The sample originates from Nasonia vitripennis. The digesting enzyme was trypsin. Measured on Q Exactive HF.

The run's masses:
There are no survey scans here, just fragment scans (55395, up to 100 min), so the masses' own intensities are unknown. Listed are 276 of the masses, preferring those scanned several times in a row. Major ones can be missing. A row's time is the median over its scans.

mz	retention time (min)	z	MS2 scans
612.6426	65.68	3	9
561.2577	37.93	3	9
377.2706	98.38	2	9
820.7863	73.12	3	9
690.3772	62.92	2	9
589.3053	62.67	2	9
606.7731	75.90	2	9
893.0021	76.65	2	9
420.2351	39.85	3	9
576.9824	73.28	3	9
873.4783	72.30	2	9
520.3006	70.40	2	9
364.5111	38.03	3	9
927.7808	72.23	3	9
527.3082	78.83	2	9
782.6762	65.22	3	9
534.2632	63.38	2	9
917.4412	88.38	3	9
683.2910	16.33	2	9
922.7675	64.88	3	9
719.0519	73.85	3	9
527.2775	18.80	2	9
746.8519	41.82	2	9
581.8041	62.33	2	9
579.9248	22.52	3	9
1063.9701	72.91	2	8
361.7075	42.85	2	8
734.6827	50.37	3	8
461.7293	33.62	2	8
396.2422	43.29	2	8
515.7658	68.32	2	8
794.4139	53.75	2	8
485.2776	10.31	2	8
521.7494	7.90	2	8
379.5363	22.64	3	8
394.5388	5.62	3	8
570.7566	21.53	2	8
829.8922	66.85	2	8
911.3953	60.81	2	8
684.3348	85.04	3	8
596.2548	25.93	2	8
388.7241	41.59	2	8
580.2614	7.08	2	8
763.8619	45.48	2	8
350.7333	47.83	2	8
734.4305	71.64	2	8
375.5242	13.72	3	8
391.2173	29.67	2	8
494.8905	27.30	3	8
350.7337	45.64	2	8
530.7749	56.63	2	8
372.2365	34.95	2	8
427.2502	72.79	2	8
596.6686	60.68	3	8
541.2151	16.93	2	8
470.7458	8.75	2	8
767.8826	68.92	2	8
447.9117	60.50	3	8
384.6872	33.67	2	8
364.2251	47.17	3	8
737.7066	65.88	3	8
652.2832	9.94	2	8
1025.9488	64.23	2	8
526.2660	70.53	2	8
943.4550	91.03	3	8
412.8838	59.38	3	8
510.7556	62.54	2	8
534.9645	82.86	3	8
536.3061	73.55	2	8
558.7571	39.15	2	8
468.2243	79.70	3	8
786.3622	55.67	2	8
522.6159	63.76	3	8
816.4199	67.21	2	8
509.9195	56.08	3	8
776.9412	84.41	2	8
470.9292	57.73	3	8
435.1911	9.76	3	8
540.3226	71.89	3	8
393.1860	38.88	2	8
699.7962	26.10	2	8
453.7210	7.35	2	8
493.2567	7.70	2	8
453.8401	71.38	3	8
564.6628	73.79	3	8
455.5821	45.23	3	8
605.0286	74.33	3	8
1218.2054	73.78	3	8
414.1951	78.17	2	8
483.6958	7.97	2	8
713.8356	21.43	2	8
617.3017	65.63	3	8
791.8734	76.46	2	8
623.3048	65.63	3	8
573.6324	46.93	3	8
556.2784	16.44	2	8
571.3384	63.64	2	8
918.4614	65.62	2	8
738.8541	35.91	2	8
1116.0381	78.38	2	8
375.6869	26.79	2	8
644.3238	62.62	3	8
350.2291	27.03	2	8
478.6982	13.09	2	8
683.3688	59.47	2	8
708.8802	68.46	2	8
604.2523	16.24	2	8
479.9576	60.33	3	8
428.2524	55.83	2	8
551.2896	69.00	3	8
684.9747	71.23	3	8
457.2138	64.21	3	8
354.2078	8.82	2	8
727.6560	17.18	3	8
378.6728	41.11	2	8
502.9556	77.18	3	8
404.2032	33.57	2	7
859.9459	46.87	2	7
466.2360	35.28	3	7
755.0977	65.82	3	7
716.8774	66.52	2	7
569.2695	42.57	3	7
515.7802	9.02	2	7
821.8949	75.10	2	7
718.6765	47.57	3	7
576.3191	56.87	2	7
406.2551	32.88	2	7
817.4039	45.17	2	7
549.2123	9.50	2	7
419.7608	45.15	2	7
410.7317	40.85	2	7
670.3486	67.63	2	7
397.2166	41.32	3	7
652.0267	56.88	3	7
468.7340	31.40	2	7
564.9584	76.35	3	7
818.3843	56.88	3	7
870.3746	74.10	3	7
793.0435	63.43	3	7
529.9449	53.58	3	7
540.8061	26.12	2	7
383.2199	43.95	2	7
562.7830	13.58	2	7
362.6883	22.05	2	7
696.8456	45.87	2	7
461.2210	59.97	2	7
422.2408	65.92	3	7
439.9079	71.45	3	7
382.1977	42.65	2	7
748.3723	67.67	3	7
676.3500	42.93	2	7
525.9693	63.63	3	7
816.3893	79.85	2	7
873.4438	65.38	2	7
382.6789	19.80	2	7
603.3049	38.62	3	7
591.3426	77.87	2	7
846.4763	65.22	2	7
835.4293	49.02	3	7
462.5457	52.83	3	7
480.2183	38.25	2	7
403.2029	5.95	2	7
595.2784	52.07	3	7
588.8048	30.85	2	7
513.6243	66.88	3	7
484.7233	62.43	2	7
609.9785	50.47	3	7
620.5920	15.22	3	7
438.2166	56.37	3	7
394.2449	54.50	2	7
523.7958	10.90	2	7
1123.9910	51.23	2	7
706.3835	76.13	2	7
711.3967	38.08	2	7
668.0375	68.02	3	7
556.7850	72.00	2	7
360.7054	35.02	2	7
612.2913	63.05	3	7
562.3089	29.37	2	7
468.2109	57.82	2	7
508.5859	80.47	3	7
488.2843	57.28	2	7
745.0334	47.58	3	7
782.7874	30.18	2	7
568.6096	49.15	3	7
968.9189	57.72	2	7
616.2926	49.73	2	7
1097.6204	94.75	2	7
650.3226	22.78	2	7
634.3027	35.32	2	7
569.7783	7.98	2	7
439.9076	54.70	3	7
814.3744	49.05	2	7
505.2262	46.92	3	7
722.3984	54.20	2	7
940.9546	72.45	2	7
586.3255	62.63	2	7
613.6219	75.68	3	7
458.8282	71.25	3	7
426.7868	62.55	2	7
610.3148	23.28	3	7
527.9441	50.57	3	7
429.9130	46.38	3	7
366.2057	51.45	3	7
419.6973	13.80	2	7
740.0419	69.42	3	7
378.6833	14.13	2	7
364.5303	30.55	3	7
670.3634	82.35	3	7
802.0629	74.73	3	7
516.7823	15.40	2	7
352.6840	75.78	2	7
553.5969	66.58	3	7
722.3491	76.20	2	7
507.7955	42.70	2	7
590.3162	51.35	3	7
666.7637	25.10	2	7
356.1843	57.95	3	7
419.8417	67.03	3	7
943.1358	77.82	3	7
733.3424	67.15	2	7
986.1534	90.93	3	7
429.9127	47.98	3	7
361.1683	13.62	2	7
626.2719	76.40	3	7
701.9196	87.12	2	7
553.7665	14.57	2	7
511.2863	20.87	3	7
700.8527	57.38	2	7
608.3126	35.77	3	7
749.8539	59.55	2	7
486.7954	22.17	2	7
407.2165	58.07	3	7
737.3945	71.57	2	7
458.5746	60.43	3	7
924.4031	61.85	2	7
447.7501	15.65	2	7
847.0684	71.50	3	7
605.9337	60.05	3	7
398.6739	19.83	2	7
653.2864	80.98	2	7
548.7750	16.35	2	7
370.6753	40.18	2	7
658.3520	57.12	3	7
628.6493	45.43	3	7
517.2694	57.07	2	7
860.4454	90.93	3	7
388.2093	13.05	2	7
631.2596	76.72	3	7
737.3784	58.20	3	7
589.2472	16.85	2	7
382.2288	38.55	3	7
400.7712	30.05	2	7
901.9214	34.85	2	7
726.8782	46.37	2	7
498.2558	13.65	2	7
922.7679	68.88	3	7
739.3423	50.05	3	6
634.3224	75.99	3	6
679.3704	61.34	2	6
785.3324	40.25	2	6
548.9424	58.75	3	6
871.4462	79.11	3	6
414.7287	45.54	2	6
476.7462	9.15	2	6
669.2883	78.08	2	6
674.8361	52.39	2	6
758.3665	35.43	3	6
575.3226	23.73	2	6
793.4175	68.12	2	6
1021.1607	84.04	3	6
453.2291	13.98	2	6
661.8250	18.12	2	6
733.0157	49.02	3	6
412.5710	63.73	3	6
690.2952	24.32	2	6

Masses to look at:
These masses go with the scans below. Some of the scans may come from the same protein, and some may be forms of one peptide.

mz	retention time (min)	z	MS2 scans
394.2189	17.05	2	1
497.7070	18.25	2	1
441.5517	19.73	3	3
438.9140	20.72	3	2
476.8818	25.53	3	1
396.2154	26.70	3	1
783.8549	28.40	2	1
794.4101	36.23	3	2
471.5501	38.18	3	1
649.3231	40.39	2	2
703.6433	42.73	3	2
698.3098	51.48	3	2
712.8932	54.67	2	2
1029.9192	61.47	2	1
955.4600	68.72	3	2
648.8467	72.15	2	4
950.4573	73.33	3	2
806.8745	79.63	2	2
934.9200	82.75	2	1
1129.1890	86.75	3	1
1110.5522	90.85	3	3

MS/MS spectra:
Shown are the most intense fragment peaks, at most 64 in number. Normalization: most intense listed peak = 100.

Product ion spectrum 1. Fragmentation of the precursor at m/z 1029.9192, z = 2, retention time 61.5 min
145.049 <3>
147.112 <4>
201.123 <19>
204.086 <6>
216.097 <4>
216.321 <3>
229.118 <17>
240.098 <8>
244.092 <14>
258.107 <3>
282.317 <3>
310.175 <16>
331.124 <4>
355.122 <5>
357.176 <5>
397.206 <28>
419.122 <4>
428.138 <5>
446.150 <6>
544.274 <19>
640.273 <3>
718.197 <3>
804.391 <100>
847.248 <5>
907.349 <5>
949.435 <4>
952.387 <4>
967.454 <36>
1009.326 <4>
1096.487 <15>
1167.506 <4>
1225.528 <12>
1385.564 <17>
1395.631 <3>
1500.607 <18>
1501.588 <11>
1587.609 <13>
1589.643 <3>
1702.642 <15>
Marked peaks:
  147.112 y1+
  310.175 y2+
  397.206 y3+
  544.274 y4+
  804.391 y6+
  967.454 y7+
  1096.487 y8+
  1225.528 y9+
  1385.564 y10+
  1500.607 y11+
  1587.609 y12+
  1702.642 y13+
  229.118 b2+
  357.176 b3+
  949.435 y7-H2O+
  907.349 y14-NH3++
  201.123 a2+
  216.097 internal-QD-CO
  240.098 internal-EQ-H2O
  244.092 internal-QD
  258.107 internal-EQ
  331.124 internal-QDS
  419.122 internal-C[+57.0215]EE
  446.150 internal-QDSD
Sequence: VEQDSDC[+57.0215]EEYPYFSYK
Posterior probability: 0.99
From: Uncharacterized protein (107980893, A0A7M7IQM1)

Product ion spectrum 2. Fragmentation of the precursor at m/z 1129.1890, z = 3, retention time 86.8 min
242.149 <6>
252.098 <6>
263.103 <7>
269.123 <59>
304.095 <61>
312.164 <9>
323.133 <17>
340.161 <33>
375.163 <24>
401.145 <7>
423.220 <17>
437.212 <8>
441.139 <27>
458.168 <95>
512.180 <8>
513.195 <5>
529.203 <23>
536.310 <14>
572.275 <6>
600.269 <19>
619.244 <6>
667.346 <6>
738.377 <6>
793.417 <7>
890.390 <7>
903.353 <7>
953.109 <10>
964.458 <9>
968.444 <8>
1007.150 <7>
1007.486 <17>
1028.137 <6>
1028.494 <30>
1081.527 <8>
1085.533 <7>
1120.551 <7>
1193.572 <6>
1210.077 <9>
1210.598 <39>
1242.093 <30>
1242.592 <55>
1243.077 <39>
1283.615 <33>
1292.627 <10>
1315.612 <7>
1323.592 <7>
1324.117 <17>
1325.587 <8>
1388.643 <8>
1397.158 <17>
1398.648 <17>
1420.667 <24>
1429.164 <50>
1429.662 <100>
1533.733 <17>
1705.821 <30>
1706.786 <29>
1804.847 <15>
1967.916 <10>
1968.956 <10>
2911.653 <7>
Marked peaks:
  423.220 y3+
  536.310 y4+
  667.346 y5+
  738.377 y6+
  1283.615 y11+
  1420.667 y12+
  1533.733 y13+
  1705.821 y15+
  1804.847 y16+
  1967.916 y17+
  1193.572 y21++
  1242.093 y22++
  1323.592 y23++
  1429.164 y25++
  304.095 b2+
  401.145 b3+
  458.168 b4+
  529.203 b5+
  903.353 b8+
  1397.158 y25-CH4SO++
  441.139 b4-NH3+
  512.180 b5-NH3+
  269.123 internal-NPG
  340.161 internal-NPGA
  375.163 internal-PNY
  437.212 internal-PGAPN
  600.269 internal-PGAPNY
  1242.592 y22++ 13C
  1429.662 y25++ 13C
Sequence: [+42.0106]-M[+15.9949]NPGAPNYPM[+15.9949]ASLYVGDLHSDITEAMLFEK
Posterior probability: 0.99
From: Polyadenylate-binding protein (100113726, A0A7M7J6Q0)

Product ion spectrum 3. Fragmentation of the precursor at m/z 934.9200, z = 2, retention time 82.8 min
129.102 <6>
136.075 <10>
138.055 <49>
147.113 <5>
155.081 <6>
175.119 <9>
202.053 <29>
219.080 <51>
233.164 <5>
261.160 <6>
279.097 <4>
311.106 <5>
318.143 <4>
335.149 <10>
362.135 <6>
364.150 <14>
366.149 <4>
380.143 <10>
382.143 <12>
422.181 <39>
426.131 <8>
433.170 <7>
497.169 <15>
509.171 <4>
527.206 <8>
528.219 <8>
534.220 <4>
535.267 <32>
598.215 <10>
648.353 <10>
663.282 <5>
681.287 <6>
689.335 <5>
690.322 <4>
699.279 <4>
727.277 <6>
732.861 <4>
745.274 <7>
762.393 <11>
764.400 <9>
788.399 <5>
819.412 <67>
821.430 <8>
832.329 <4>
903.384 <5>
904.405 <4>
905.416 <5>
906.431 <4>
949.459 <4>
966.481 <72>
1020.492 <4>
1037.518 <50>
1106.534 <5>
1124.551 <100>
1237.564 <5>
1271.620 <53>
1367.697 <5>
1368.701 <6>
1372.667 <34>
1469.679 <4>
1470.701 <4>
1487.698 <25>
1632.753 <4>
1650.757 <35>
Marked peaks:
  175.119 y1+
  335.149 y2+
  422.181 y3+
  535.267 y4+
  648.353 y5+
  762.393 y6+
  819.412 y7+
  966.481 y8+
  1037.518 y9+
  1124.551 y10+
  1271.620 y11+
  1372.667 y12+
  1487.698 y13+
  1650.757 y14+
  219.080 b2+
  382.143 b3+
  497.169 b4+
  598.215 b5+
  949.459 y8-NH3+
  1020.492 y9-NH3+
  1106.534 y10-H2O+
  1469.679 y13-H2O+
  1632.753 y14-H2O+
  155.081 b2-CH4SO+
  318.143 b3-CH4SO+
  433.170 b4-CH4SO+
  534.220 b5-CH4SO+
  681.287 b6-CH4SO+
  727.277 b6-H2O+
  279.097 internal-YD
  311.106 internal-M[+15.9949]Y
  362.135 internal-YDT-H2O
  364.150 internal-DTF
  380.143 internal-YDT
  426.131 internal-M[+15.9949]YD
  136.075 Y immonium
Sequence: AM[+15.9949]YDTFSAFGNILSC[+57.0215]R
Posterior probability: 0.99
From: Polyadenylate-binding protein (100113726, A0A7M7J6Q0)

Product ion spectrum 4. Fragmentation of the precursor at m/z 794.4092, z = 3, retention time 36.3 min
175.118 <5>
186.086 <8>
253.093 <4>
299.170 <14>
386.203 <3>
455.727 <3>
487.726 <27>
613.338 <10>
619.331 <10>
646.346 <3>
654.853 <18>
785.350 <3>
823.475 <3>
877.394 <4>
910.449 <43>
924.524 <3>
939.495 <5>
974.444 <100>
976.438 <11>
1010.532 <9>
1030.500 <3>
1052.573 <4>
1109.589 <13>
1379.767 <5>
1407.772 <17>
Marked peaks:
  175.118 y1+
  877.394 y8+
  974.444 y9+
  487.726 y9++
  186.086 b2+
  299.170 b3+
  386.203 b4+
  613.338 b6+
  823.475 b8+
  924.524 b9+
  1109.589 b11+
  619.331 b12++
  654.853 b13++
  1407.772 b14+
  910.449 y9-CH4SO+
  455.727 y9-CH4SO++
  646.346 b13-NH3++
  1379.767 a14+
Sequence: NALSARPITGQQAVPGAANM[+15.9949]QNR
Posterior probability: 0.99
From: Polyadenylate-binding protein (100113726, A0A7M7J6Q0)

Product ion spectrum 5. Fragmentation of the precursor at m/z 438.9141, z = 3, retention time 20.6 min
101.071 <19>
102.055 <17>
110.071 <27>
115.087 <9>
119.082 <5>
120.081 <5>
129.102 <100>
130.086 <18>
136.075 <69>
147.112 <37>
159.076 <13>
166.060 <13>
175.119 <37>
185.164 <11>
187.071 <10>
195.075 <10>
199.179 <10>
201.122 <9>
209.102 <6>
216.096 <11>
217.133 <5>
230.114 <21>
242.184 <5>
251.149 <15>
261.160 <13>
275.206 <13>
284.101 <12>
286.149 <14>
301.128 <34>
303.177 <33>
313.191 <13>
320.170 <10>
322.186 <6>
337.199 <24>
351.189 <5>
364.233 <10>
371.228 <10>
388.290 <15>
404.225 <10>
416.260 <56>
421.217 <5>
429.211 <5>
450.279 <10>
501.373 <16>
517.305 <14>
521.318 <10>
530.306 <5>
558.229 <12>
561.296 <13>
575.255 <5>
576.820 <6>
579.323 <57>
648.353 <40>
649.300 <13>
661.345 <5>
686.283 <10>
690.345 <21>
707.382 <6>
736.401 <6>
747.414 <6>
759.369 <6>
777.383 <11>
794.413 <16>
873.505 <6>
Marked peaks:
  175.119 y1+
  303.177 y2+
  416.260 y3+
  579.323 y4+
  707.382 y5+
  794.413 y6+
  337.199 b3+
  450.279 b4+
  521.318 b5+
  261.160 b5++
  736.401 b7+
  286.149 y2-NH3+
  777.383 y6-NH3+
  320.170 b3-NH3+
  217.133 b4-NH3++
  322.186 internal-AHL
  101.071 Q immonium
  110.071 H immonium
  136.075 Y immonium
Sequence: KAHLASQYLQR
Posterior probability: 0.99
From: Polyadenylate-binding protein (100113726, A0A7M7J6Q0)

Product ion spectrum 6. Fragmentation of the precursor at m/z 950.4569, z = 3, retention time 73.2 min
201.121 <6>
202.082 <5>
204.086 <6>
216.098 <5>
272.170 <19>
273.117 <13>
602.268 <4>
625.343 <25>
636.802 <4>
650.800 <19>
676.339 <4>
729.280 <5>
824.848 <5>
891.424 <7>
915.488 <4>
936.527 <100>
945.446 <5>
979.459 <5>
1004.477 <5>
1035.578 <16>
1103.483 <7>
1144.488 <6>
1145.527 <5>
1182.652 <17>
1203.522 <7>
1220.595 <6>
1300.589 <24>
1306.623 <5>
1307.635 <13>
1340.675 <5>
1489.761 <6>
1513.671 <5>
Marked peaks:
  625.343 y5+
  936.527 y8+
  1035.578 y9+
  1182.652 y10+
  1489.761 y13+
  729.280 b6+
  1103.483 b9+
  824.848 b16-H2O++
  216.098 internal-AGS
  273.117 internal-GAGS
Sequence: MQHM[+15.9949]GQVFQAGGAGSYFVPTLPQPQR picked at isotope +1
Posterior probability: 0.45
Next best: M[+15.9949]QHMGQVFQAGGAGSYFVPTLPQPQR picked at isotope +1 [0.40]
From: Polyadenylate-binding protein (100113726, A0A7M7J6Q0)

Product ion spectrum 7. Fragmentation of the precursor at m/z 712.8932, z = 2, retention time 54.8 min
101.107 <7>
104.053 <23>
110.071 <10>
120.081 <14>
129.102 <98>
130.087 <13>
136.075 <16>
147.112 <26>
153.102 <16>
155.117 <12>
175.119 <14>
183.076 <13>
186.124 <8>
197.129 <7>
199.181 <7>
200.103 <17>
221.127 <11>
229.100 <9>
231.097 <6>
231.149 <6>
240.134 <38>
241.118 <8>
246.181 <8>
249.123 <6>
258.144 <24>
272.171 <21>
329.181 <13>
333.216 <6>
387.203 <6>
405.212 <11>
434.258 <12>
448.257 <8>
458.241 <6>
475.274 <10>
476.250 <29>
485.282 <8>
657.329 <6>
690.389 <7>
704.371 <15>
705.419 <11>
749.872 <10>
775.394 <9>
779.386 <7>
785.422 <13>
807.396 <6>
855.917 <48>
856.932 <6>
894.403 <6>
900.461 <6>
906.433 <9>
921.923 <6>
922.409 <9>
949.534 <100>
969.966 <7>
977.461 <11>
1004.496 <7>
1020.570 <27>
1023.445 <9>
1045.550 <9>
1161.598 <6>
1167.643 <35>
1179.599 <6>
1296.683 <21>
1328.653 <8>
Marked peaks:
  147.112 y1+
  246.181 y2+
  333.216 y3+
  434.258 y4+
  705.419 y7+
  949.534 y9+
  475.274 y9++
  1020.570 y10+
  1167.643 y11+
  1296.683 y12+
  258.144 b2+
  405.212 b3+
  476.250 b4+
  1179.599 b11+
  129.102 y1-H2O+
  130.087 y1-NH3+
  240.134 b2-H2O+
  241.118 b2-NH3+
  387.203 b3-H2O+
  458.241 b4-H2O+
  1161.598 b11-H2O+
  101.107 a1+
  448.257 a4+
  704.371 parent-NH3++
  120.081 F immonium
Sequence: KEFAPFGTITSVK
Posterior probability: 0.99
From: Polyadenylate-binding protein (100113726, A0A7M7J6Q0)

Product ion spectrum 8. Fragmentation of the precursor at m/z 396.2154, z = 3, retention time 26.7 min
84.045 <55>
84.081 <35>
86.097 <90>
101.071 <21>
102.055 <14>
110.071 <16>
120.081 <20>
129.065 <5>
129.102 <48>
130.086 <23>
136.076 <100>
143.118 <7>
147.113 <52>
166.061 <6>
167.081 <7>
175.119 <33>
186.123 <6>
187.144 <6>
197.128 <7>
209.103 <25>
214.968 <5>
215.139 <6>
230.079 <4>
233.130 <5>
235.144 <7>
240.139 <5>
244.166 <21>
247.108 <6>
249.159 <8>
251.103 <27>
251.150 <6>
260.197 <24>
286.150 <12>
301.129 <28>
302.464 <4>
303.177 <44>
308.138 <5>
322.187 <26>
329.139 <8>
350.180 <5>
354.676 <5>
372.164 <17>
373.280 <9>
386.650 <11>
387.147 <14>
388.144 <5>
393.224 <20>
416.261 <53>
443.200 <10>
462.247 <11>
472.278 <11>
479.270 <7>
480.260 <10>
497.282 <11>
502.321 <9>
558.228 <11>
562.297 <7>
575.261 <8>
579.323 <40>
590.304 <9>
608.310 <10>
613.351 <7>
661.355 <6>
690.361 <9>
Compared with scan 5, the neutral mass is about 128.10 Da lighter. Shared peaks include that scan's y1+, y2+, y3+ and y4+. Shifted by that mass: scan 5's b3+ to 209.103 (b2+ here), b4+ to 322.187 (b3+ here), b5+ to 393.224 (b4+ here), b7+ to 608.310 (b6+ here).
Marked peaks:
  175.119 y1+
  303.177 y2+
  416.261 y3+
  579.323 y4+
  209.103 b2+
  322.187 b3+
  393.224 b4+
  480.260 b5+
  608.310 b6+
  286.150 y2-NH3+
  562.297 y4-NH3+
  690.361 y5-NH3+
  462.247 b5-H2O+
  590.304 b6-H2O+
  251.150 internal-HL
  84.045 Q-NH3 immonium
  86.097 L/I immonium
  101.071 Q immonium
  110.071 H immonium
  136.076 Y immonium
Sequence: AHLASQYLQR
Posterior probability: 0.99
From: Polyadenylate-binding protein (100113726, A0A7M7J6Q0)

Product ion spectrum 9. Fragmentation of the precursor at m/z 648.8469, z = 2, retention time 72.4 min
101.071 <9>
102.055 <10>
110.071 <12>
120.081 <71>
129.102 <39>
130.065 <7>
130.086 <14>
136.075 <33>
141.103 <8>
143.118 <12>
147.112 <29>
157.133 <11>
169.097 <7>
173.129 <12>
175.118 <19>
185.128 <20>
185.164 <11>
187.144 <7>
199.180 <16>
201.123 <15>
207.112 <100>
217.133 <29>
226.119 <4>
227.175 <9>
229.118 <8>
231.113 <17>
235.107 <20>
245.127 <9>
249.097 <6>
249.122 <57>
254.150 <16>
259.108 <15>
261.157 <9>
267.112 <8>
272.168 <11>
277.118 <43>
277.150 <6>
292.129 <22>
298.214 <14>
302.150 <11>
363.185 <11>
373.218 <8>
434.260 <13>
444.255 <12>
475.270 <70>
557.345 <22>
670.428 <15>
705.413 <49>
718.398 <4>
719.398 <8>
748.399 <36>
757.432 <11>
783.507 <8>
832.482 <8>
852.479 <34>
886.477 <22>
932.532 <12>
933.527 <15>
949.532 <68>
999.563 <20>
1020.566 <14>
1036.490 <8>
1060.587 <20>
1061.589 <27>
Compared with scan 7, the neutral mass is about 128.09 Da lighter. Recurring here: scan 7's y1+, y4+, y7+, y9+, y9++ and y10+. Moved by the same mass: that scan's b3+ to 277.118 (b2+ here).
Marked peaks:
  147.112 y1+
  434.260 y4+
  705.413 y7+
  852.479 y8+
  949.532 y9+
  475.270 y9++
  1020.566 y10+
  277.118 b2+
  129.102 y1-H2O+
  130.086 y1-NH3+
  259.108 b2-H2O+
  102.055 a1+
  249.122 a2+
  302.150 internal-PFG
  120.081 F immonium
Sequence: EFAPFGTITSVK
Posterior probability: 0.99
From: Polyadenylate-binding protein (100113726, A0A7M7J6Q0)
Looks chimeric with: SFGATLEIITDK, charge 2, m/z 647.85; its peaks: b2+ 235.107, b3+ 292.129, y3+ 363.185, y6+ 718.398, y8+ 932.532, y10+ 1060.587

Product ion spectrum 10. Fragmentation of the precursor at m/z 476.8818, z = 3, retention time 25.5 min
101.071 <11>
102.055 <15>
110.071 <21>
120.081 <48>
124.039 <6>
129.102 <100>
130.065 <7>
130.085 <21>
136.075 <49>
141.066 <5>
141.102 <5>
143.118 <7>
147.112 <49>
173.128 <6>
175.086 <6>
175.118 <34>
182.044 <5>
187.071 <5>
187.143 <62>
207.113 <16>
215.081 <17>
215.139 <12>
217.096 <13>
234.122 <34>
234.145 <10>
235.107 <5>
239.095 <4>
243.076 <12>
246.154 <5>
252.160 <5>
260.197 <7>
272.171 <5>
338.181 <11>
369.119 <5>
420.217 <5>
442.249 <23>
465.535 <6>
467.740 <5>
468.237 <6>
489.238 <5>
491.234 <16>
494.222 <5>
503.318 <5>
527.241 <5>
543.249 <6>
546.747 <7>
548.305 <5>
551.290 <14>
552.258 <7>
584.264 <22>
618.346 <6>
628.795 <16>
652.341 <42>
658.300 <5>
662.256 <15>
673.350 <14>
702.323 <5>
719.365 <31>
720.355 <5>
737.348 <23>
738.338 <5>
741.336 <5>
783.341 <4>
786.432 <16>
Marked peaks:
  147.112 y1+
  260.197 y2+
  503.318 y4+
  252.160 y4++
  618.346 y5+
  491.234 y8++
  584.264 y10++
  129.102 y1-H2O+
  130.085 y1-NH3+
  546.747 y9-H2O++
  234.122 a2+
  102.055 E immonium
  120.081 F immonium
Sequence: NFGEDM[+15.9949]TDDKLK
Posterior probability: 0.99
From: Polyadenylate-binding protein (100113726, A0A7M7J6Q0)

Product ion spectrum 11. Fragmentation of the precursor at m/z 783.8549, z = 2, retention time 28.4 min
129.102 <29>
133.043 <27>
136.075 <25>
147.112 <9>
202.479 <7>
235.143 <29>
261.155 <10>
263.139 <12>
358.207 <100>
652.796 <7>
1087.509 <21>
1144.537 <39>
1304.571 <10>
Marked peaks:
  147.112 y1+
  261.155 y2+
  358.207 y3+
  1087.509 y10+
  1144.537 y11+
  1304.571 y12+
  652.796 y12++
  263.139 b2+
  129.102 y1-H2O+
  235.143 a2+
  133.043 C(cam) immonium
  136.075 Y immonium
Sequence: VYC[+57.0215]GPTNAC[+57.0215]SVPNK
Posterior probability: 0.90
From: Fibronectin type-III domain-containing protein (A0A7M7Q8H9)

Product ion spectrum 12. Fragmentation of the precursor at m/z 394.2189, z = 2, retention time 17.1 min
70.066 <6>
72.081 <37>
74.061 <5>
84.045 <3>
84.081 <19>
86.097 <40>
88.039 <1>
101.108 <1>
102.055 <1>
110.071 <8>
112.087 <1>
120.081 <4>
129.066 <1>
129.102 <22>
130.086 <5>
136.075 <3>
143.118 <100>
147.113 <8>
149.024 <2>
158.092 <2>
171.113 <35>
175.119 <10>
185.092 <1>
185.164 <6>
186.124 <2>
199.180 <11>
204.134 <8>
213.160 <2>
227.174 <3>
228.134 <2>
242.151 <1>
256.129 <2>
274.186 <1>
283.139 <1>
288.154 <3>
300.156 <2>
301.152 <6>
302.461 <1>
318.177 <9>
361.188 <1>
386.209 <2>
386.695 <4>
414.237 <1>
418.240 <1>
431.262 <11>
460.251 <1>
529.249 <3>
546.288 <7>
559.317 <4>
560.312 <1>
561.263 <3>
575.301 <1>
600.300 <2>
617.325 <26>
Marked peaks:
  147.113 y1+
  204.134 y2+
  318.177 y3+
  431.262 y4+
  546.288 y5+
  617.325 y6+
  171.113 b2+
  242.151 b3+
  129.102 y1-H2O+
  130.086 y1-NH3+
  186.124 y2-H2O+
  301.152 y3-NH3+
  414.237 y4-NH3+
  600.300 y6-NH3+
  143.118 a2+
  228.134 internal-LN
  300.156 internal-ADL
  72.081 V immonium
  84.081 K-NH3 immonium
  86.097 L/I immonium
  88.039 D immonium
  101.108 K immonium
Sequence: AVADLNGK
Posterior probability: 0.99
From: Polyadenylate-binding protein (100113726, A0A7M7J6Q0)

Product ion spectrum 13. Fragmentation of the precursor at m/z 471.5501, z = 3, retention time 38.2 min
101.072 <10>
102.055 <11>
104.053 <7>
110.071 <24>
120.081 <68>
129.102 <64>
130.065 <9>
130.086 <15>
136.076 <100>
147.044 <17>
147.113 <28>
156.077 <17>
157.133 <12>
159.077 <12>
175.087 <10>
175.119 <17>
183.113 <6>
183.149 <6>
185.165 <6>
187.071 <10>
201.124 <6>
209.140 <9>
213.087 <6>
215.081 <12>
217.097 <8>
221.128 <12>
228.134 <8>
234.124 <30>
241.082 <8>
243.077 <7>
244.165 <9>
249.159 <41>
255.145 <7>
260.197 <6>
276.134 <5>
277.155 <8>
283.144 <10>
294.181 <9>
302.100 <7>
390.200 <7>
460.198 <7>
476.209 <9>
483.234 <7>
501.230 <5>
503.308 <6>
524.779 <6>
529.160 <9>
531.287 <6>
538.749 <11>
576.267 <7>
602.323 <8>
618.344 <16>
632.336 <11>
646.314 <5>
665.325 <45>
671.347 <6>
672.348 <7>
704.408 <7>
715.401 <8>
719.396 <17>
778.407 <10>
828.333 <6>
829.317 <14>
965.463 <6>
Against scan 10, this peptide measures about 16.00 Da lighter. The peaks in common include that scan's y1+, y2+ and y5+. Shifted by that mass, divided by the ion's charge: that scan's y8++ to 483.234, y10++ to 576.267.
Marked peaks:
  147.113 y1+
  260.197 y2+
  618.344 y5+
  719.396 y6+
  965.463 y8+
  483.234 y8++
  576.267 y10++
  129.102 y1-H2O+
  130.086 y1-NH3+
  538.749 y9-H2O++
  234.124 a2+
  302.100 internal-GED
  102.055 E immonium
  104.053 M immonium
  120.081 F immonium
Sequence: NFGEDMTDDKLK
Posterior probability: 0.99
From: Polyadenylate-binding protein (100113726, A0A7M7J6Q0)

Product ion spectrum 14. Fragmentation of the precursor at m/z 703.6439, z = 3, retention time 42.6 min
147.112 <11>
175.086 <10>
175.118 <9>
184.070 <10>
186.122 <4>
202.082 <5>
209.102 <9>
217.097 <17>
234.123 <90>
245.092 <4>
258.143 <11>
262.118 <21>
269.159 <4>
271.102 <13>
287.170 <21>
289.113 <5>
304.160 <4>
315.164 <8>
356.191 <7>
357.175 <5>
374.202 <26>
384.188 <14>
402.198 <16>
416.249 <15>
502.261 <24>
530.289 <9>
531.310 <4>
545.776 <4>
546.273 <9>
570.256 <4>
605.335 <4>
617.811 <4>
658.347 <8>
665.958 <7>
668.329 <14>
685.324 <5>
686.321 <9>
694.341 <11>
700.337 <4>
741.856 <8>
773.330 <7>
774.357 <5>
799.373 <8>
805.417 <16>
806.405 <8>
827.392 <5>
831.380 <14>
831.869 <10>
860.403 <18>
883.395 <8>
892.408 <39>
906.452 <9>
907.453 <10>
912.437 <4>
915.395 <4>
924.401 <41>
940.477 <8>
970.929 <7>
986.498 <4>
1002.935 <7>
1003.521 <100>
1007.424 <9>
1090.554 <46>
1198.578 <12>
Against scan 10, this peptide measures about 680.29 Da heavier. The peaks in common include that scan's y1+. Shifted by that mass, divided by the ion's charge: that scan's y2+ to 940.477 (y7+ here), y10++ to 924.401 (y15++ here).
Marked peaks:
  147.112 y1+
  570.256 y4+
  827.392 y6+
  940.477 y7+
  700.337 y11++
  924.401 y15++
  262.118 b2+
  258.143 y2-H2O+
  892.408 y15-CH4SO++
  915.395 y15-H2O++
  245.092 b2-NH3+
  234.123 a2+
Sequence: NFGEDM[+15.9949]TDDKLKEM[+15.9949]FEK
Posterior probability: 0.90
From: Polyadenylate-binding protein (100113726, A0A7M7J6Q0)
Looks chimeric with: GSGLSPTFQNPTAK, charge 2, m/z 702.86; its peaks: b3+ 202.082, b4+ 315.164, b5+ 402.198, y4+ 416.249, y5+ 530.289, y6+ 658.347, y7+ 805.417, y9+ 1003.521, y10+ 1090.554

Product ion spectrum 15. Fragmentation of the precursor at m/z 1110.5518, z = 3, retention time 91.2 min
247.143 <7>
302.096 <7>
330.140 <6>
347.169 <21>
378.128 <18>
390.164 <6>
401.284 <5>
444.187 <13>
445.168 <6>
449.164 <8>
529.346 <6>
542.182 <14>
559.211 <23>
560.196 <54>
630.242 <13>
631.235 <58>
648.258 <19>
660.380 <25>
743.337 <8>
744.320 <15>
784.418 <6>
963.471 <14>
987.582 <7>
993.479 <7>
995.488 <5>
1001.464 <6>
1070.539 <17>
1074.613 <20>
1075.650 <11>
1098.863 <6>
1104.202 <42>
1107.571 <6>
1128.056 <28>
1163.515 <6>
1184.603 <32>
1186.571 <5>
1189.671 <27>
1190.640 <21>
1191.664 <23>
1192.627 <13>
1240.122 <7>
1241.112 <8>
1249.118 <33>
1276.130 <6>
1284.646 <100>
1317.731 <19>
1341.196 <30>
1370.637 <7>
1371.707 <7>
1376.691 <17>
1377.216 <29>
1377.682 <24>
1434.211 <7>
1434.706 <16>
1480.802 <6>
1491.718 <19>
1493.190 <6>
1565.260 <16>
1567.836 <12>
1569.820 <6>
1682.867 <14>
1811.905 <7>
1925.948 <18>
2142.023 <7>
Marked peaks: no assignments
Sequence: no confident match

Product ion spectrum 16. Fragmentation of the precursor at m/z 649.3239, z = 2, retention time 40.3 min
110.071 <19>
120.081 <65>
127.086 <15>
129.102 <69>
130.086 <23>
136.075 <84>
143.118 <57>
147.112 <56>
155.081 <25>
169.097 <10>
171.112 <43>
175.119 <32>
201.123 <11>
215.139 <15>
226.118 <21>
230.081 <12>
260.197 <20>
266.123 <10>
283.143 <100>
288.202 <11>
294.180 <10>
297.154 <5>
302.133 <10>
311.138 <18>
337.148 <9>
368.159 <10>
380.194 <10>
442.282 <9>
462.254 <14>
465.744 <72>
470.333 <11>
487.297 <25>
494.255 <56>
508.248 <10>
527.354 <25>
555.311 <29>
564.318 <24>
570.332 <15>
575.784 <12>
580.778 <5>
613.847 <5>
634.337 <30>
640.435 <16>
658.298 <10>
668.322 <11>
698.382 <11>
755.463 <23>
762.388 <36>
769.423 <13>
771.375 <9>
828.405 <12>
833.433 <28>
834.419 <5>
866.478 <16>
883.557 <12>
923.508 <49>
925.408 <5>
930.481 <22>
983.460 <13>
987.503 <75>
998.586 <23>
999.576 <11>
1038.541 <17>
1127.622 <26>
Marked peaks:
  175.119 y1+
  288.202 y2+
  487.297 y4+
  634.337 y5+
  762.388 y6+
  833.433 y7+
  930.481 y8+
  465.744 y8++
  987.503 y9+
  494.255 y9++
  575.784 y10++
  311.138 b2+
  368.159 b3+
  570.332 y5-CH4SO+
  866.478 y8-CH4SO+
  923.508 y9-CH4SO+
  462.254 y9-CH4SO++
  283.143 a2+
  127.086 internal-GP-CO
  155.081 internal-GP
  169.097 internal-PA
  226.118 internal-GPA
  297.154 internal-PAQ
  120.081 F immonium
  136.075 Y immonium
Sequence: FYGPAQM[+15.9949]AQIR
Posterior probability: 0.99
From: Polyadenylate-binding protein (100113726, A0A7M7J6Q0)

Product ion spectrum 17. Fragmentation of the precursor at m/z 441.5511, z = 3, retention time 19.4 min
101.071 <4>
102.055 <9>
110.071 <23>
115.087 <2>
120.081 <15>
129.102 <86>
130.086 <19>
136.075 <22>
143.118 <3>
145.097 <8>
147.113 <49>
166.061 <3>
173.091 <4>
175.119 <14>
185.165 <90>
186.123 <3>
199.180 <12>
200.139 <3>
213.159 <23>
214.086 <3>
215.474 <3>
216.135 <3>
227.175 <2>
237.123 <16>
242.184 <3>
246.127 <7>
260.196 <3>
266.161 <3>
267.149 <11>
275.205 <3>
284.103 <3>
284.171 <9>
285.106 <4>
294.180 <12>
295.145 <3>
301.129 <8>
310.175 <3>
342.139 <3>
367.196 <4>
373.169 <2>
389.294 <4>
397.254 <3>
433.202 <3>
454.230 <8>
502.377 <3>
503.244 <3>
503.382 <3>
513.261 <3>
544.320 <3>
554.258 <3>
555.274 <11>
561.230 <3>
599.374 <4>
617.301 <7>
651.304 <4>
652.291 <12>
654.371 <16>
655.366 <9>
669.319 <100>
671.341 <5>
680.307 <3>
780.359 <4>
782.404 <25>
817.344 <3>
Marked peaks: no assignments
Sequence: no confident match

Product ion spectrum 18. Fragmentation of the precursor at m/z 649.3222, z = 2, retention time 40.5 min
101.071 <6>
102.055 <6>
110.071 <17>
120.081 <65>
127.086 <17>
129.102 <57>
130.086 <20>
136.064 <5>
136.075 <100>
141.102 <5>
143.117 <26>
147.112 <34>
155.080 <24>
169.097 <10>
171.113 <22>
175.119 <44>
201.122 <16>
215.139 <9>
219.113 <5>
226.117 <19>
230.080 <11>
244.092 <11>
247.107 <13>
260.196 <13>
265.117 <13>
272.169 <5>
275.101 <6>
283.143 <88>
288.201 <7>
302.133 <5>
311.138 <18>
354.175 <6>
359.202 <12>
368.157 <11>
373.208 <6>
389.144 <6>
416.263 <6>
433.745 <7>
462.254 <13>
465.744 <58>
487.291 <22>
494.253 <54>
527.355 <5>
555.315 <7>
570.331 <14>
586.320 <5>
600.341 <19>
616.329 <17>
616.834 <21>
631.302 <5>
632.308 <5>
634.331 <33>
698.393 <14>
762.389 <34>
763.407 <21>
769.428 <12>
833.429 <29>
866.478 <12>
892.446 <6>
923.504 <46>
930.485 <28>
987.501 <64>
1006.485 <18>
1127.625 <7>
The same precursor as scan 16 and at about the same time. Recurring here: scan 16's y4+, y5+, y6+, y7+, y8+, y8++, y9+ and y9++.
Marked peaks:
  175.119 y1+
  288.201 y2+
  416.263 y3+
  487.291 y4+
  634.331 y5+
  762.389 y6+
  833.429 y7+
  930.485 y8+
  465.744 y8++
  987.501 y9+
  494.253 y9++
  311.138 b2+
  368.157 b3+
  570.331 y5-CH4SO+
  698.393 y6-CH4SO+
  769.428 y7-CH4SO+
  866.478 y8-CH4SO+
  433.745 y8-CH4SO++
  923.504 y9-CH4SO+
  462.254 y9-CH4SO++
  283.143 a2+
  127.086 internal-GP-CO
  141.102 internal-PA-CO
  155.080 internal-GP
  169.097 internal-PA
  226.117 internal-GPA
  354.175 internal-GPAQ
  101.071 Q immonium
  120.081 F immonium
  136.075 Y immonium
Sequence: FYGPAQM[+15.9949]AQIR
Posterior probability: 0.99
From: Polyadenylate-binding protein (100113726, A0A7M7J6Q0)

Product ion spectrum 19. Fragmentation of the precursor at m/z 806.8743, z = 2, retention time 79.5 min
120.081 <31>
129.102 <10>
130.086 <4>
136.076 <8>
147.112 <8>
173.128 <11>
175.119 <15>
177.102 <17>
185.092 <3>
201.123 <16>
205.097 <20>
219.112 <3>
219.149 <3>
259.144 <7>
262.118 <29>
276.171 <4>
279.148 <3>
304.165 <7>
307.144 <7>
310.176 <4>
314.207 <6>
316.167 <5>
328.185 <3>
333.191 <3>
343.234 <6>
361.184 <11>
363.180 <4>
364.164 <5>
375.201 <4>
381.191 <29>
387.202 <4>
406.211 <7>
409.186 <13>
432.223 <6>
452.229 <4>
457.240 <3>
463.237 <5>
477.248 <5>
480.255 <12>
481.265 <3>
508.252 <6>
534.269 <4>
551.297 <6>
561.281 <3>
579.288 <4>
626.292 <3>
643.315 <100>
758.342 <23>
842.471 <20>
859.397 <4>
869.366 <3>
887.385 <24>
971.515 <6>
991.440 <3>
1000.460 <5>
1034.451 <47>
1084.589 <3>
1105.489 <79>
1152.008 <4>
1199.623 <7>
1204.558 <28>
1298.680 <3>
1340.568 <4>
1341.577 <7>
Marked peaks:
  175.119 y1+
  361.184 y3+
  432.223 y4+
  643.315 y6+
  758.342 y7+
  887.385 y8+
  1034.451 y9+
  1105.489 y10+
  1204.558 y11+
  205.097 b2+
  262.118 b3+
  409.186 b4+
  508.252 b5+
  579.288 b6+
  626.292 y6-NH3+
  869.366 y8-H2O+
  561.281 b6-H2O+
  177.102 a2+
  381.191 a4+
  551.297 a6+
  219.112 internal-AF
  304.165 internal-GFV
  375.201 internal-GFVA
  120.081 F immonium
Sequence: GFGFVAFEDPNAADR
Posterior probability: 0.99
From: Polyadenylate-binding protein (100113726, A0A7M7J6Q0)
Looks chimeric with: TVIVDLEPGTIDAIR, charge 2, m/z 806.45; its peaks: b2+ 201.123, b3+ 314.207, y8+ 842.471, y9+ 971.515, y11+ 1199.623

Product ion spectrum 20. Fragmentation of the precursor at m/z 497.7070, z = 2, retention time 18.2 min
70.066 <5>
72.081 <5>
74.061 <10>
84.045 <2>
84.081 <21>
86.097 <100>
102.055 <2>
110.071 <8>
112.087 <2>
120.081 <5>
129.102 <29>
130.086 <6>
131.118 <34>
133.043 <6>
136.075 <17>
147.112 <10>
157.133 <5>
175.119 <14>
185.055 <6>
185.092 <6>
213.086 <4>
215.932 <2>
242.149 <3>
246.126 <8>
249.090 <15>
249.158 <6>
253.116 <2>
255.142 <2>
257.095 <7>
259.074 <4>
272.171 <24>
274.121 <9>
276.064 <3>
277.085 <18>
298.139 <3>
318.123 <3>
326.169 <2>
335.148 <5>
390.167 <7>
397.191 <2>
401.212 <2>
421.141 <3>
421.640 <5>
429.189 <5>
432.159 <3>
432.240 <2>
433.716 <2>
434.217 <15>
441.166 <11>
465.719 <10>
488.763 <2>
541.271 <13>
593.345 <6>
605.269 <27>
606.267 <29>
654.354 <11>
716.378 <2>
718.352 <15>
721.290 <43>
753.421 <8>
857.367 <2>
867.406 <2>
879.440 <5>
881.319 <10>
Marked peaks:
  175.119 y1+
  335.148 y2+
  434.217 y3+
  606.267 y5+
  721.290 y6+
  881.319 y7+
  441.166 y7++
  274.121 b2+
  318.123 y2-NH3+
  432.159 y7-H2O++
  246.126 a2+
  72.081 V immonium
  86.097 L/I immonium
  112.087 R-NH3 immonium
  133.043 C(cam) immonium
Sequence: LC[+57.0215]DGDVC[+57.0215]R
Posterior probability: 0.99
From: Uncharacterized protein (107980893, A0A7M7IQM1)
Looks chimeric with: M[+15.9949]ELGM[+15.9949]EPR, charge 2, m/z 497.72; its peaks: y2+ 272.171, b2+ 277.085, b3+ 390.167, y3+ 401.212, y5+ 605.269, y6+ 718.352

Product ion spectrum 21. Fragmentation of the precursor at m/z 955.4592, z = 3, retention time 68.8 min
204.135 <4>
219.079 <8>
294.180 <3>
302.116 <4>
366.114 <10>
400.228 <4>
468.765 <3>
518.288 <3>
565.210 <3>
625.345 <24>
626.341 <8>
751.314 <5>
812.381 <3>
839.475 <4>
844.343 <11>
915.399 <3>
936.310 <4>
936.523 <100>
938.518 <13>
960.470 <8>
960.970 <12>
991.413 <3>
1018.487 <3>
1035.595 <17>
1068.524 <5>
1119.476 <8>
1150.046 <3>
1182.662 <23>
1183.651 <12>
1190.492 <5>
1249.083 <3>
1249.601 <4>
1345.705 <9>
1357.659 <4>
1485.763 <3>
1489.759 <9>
Marked peaks:
  400.228 y3+
  625.345 y5+
  839.475 y7+
  936.523 y8+
  468.765 y8++
  1035.595 y9+
  1182.662 y10+
  1345.705 y11+
  1489.759 y13+
  844.343 b7+
  991.413 b8+
  1119.476 b9+
  1190.492 b10+
  915.399 b17++
  751.314 b15-H2O++
Sequence: M[+15.9949]QHM[+15.9949]GQVFQAGGAGSYFVPTLPQPQR
Posterior probability: 0.90
From: Polyadenylate-binding protein (100113726, A0A7M7J6Q0)

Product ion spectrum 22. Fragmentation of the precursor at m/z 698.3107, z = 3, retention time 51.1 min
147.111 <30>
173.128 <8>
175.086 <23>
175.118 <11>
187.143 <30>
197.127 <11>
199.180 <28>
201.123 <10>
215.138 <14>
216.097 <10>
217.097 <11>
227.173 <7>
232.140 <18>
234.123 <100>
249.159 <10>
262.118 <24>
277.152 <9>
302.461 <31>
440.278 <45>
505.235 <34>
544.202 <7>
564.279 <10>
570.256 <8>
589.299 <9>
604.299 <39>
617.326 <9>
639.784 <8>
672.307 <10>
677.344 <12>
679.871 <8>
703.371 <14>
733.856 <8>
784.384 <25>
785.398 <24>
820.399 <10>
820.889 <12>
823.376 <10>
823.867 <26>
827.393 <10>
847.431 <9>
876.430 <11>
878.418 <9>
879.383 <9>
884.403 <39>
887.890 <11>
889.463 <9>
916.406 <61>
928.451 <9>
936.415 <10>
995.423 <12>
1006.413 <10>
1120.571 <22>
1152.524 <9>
Compared with scan 14, the neutral mass is about 16.00 Da lighter. Recurring here: scan 14's b2+, y1+, y4+ and y6+. Shifted by that mass, divided by the ion's charge: scan 14's y15++ to 916.406.
Marked peaks:
  147.111 y1+
  570.256 y4+
  827.393 y6+
  823.376 y13++
  887.890 y14++
  916.406 y15++
  262.118 b2+
  879.383 y14-NH3++
  884.403 y15-CH4SO++
  234.123 a2+
Sequence: NFGEDMTDDKLKEM[+15.9949]FEK
Posterior probability: 0.90
From: Polyadenylate-binding protein (100113726, A0A7M7J6Q0)

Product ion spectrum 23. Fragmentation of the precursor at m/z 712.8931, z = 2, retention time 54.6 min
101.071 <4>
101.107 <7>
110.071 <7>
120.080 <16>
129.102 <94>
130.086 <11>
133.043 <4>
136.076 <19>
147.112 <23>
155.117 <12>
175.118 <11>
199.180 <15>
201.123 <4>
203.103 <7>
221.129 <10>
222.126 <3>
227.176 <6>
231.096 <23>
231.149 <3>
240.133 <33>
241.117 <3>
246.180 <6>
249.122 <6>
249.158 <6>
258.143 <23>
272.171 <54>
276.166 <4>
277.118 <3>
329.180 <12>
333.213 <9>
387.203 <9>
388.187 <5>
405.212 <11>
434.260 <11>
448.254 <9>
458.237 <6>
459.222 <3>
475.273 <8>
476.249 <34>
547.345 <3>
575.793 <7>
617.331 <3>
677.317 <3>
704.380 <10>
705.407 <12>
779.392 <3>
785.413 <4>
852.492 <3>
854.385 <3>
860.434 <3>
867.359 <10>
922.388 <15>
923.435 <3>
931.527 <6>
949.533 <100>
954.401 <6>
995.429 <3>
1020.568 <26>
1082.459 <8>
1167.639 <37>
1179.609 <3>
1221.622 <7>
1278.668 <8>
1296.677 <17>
The same precursor as scan 7 and at about the same time. The peaks in common include that scan's y3+, y4+, y7+, y9+, y9++, y10+, y11+ and y12+.
Marked peaks:
  147.112 y1+
  246.180 y2+
  333.213 y3+
  434.260 y4+
  547.345 y5+
  705.407 y7+
  949.533 y9+
  475.273 y9++
  1020.568 y10+
  1167.639 y11+
  1296.677 y12+
  258.143 b2+
  405.212 b3+
  476.249 b4+
  1179.609 b11+
  1278.668 b12+
  129.102 y1-H2O+
  130.086 y1-NH3+
  931.527 y9-H2O+
  240.133 b2-H2O+
  241.117 b2-NH3+
  387.203 b3-H2O+
  388.187 b3-NH3+
  458.237 b4-H2O+
  459.222 b4-NH3+
  860.434 b8-H2O+
  101.107 a1+
  448.254 a4+
  704.380 parent-NH3++
  249.122 internal-EF-CO
  277.118 internal-EF
  617.331 internal-PFGTIT
  120.080 F immonium
Sequence: KEFAPFGTITSVK
Posterior probability: 0.99
From: Polyadenylate-binding protein (100113726, A0A7M7J6Q0)

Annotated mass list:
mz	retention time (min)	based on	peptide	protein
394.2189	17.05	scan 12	AVADLNGK	Polyadenylate-binding protein (A0A7M7J6Q0)
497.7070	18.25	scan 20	LC[+57.0215]DGDVC[+57.0215]R	Uncharacterized protein (A0A7M7IQM1)
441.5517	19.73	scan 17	unknown	-
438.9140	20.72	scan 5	KAHLASQYLQR	Polyadenylate-binding protein (A0A7M7J6Q0)
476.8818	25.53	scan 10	NFGEDM[+15.9949]TDDKLK	Polyadenylate-binding protein (A0A7M7J6Q0)
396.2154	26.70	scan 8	AHLASQYLQR	Polyadenylate-binding protein (A0A7M7J6Q0)
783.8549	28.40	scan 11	VYC[+57.0215]GPTNAC[+57.0215]SVPNK	Fibronectin type-III domain-containing protein (A0A7M7Q8H9)
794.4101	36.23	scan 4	NALSARPITGQQAVPGAANM[+15.9949]QNR	Polyadenylate-binding protein (A0A7M7J6Q0)
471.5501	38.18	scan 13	NFGEDMTDDKLK	Polyadenylate-binding protein (A0A7M7J6Q0)
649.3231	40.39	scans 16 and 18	FYGPAQM[+15.9949]AQIR	Polyadenylate-binding protein (A0A7M7J6Q0)
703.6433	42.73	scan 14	NFGEDM[+15.9949]TDDKLKEM[+15.9949]FEK	Polyadenylate-binding protein (A0A7M7J6Q0)
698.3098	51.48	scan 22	NFGEDMTDDKLKEM[+15.9949]FEK	Polyadenylate-binding protein (A0A7M7J6Q0)
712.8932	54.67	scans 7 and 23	KEFAPFGTITSVK	Polyadenylate-binding protein (A0A7M7J6Q0)
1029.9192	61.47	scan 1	VEQDSDC[+57.0215]EEYPYFSYK	Uncharacterized protein (A0A7M7IQM1)
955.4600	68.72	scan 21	M[+15.9949]QHM[+15.9949]GQVFQAGGAGSYFVPTLPQPQR	Polyadenylate-binding protein (A0A7M7J6Q0)
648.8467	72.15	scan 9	EFAPFGTITSVK	Polyadenylate-binding protein (A0A7M7J6Q0)
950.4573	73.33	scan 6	MQHM[+15.9949]GQVFQAGGAGSYFVPTLPQPQR picked at isotope +1 (site uncertain)	Polyadenylate-binding protein (A0A7M7J6Q0)
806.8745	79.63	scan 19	GFGFVAFEDPNAADR	Polyadenylate-binding protein (A0A7M7J6Q0)
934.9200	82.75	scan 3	AM[+15.9949]YDTFSAFGNILSC[+57.0215]R	Polyadenylate-binding protein (A0A7M7J6Q0)
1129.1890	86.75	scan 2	[+42.0106]-M[+15.9949]NPGAPNYPM[+15.9949]ASLYVGDLHSDITEAMLFEK	Polyadenylate-binding protein (A0A7M7J6Q0)
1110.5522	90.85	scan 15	unknown	-

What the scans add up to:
- Scans 1 and 20: 2 peptides of Uncharacterized protein (107980893, A0A7M7IQM1). These scans cover residues 175-182 and 359-374 of its 411 residues.
- Scans 2, 3, 4, 5, 6, 7, 8, 9, 10, 12, 13, 14, 16, 18, 19, 21, 22 and 23: 13 peptides of Polyadenylate-binding protein (100113726, A0A7M7J6Q0). These scans cover residues 1-30, 114-129, 198-214, 233-255, 314-326, 377-387, 393-429 and 473-495 of its 627 residues.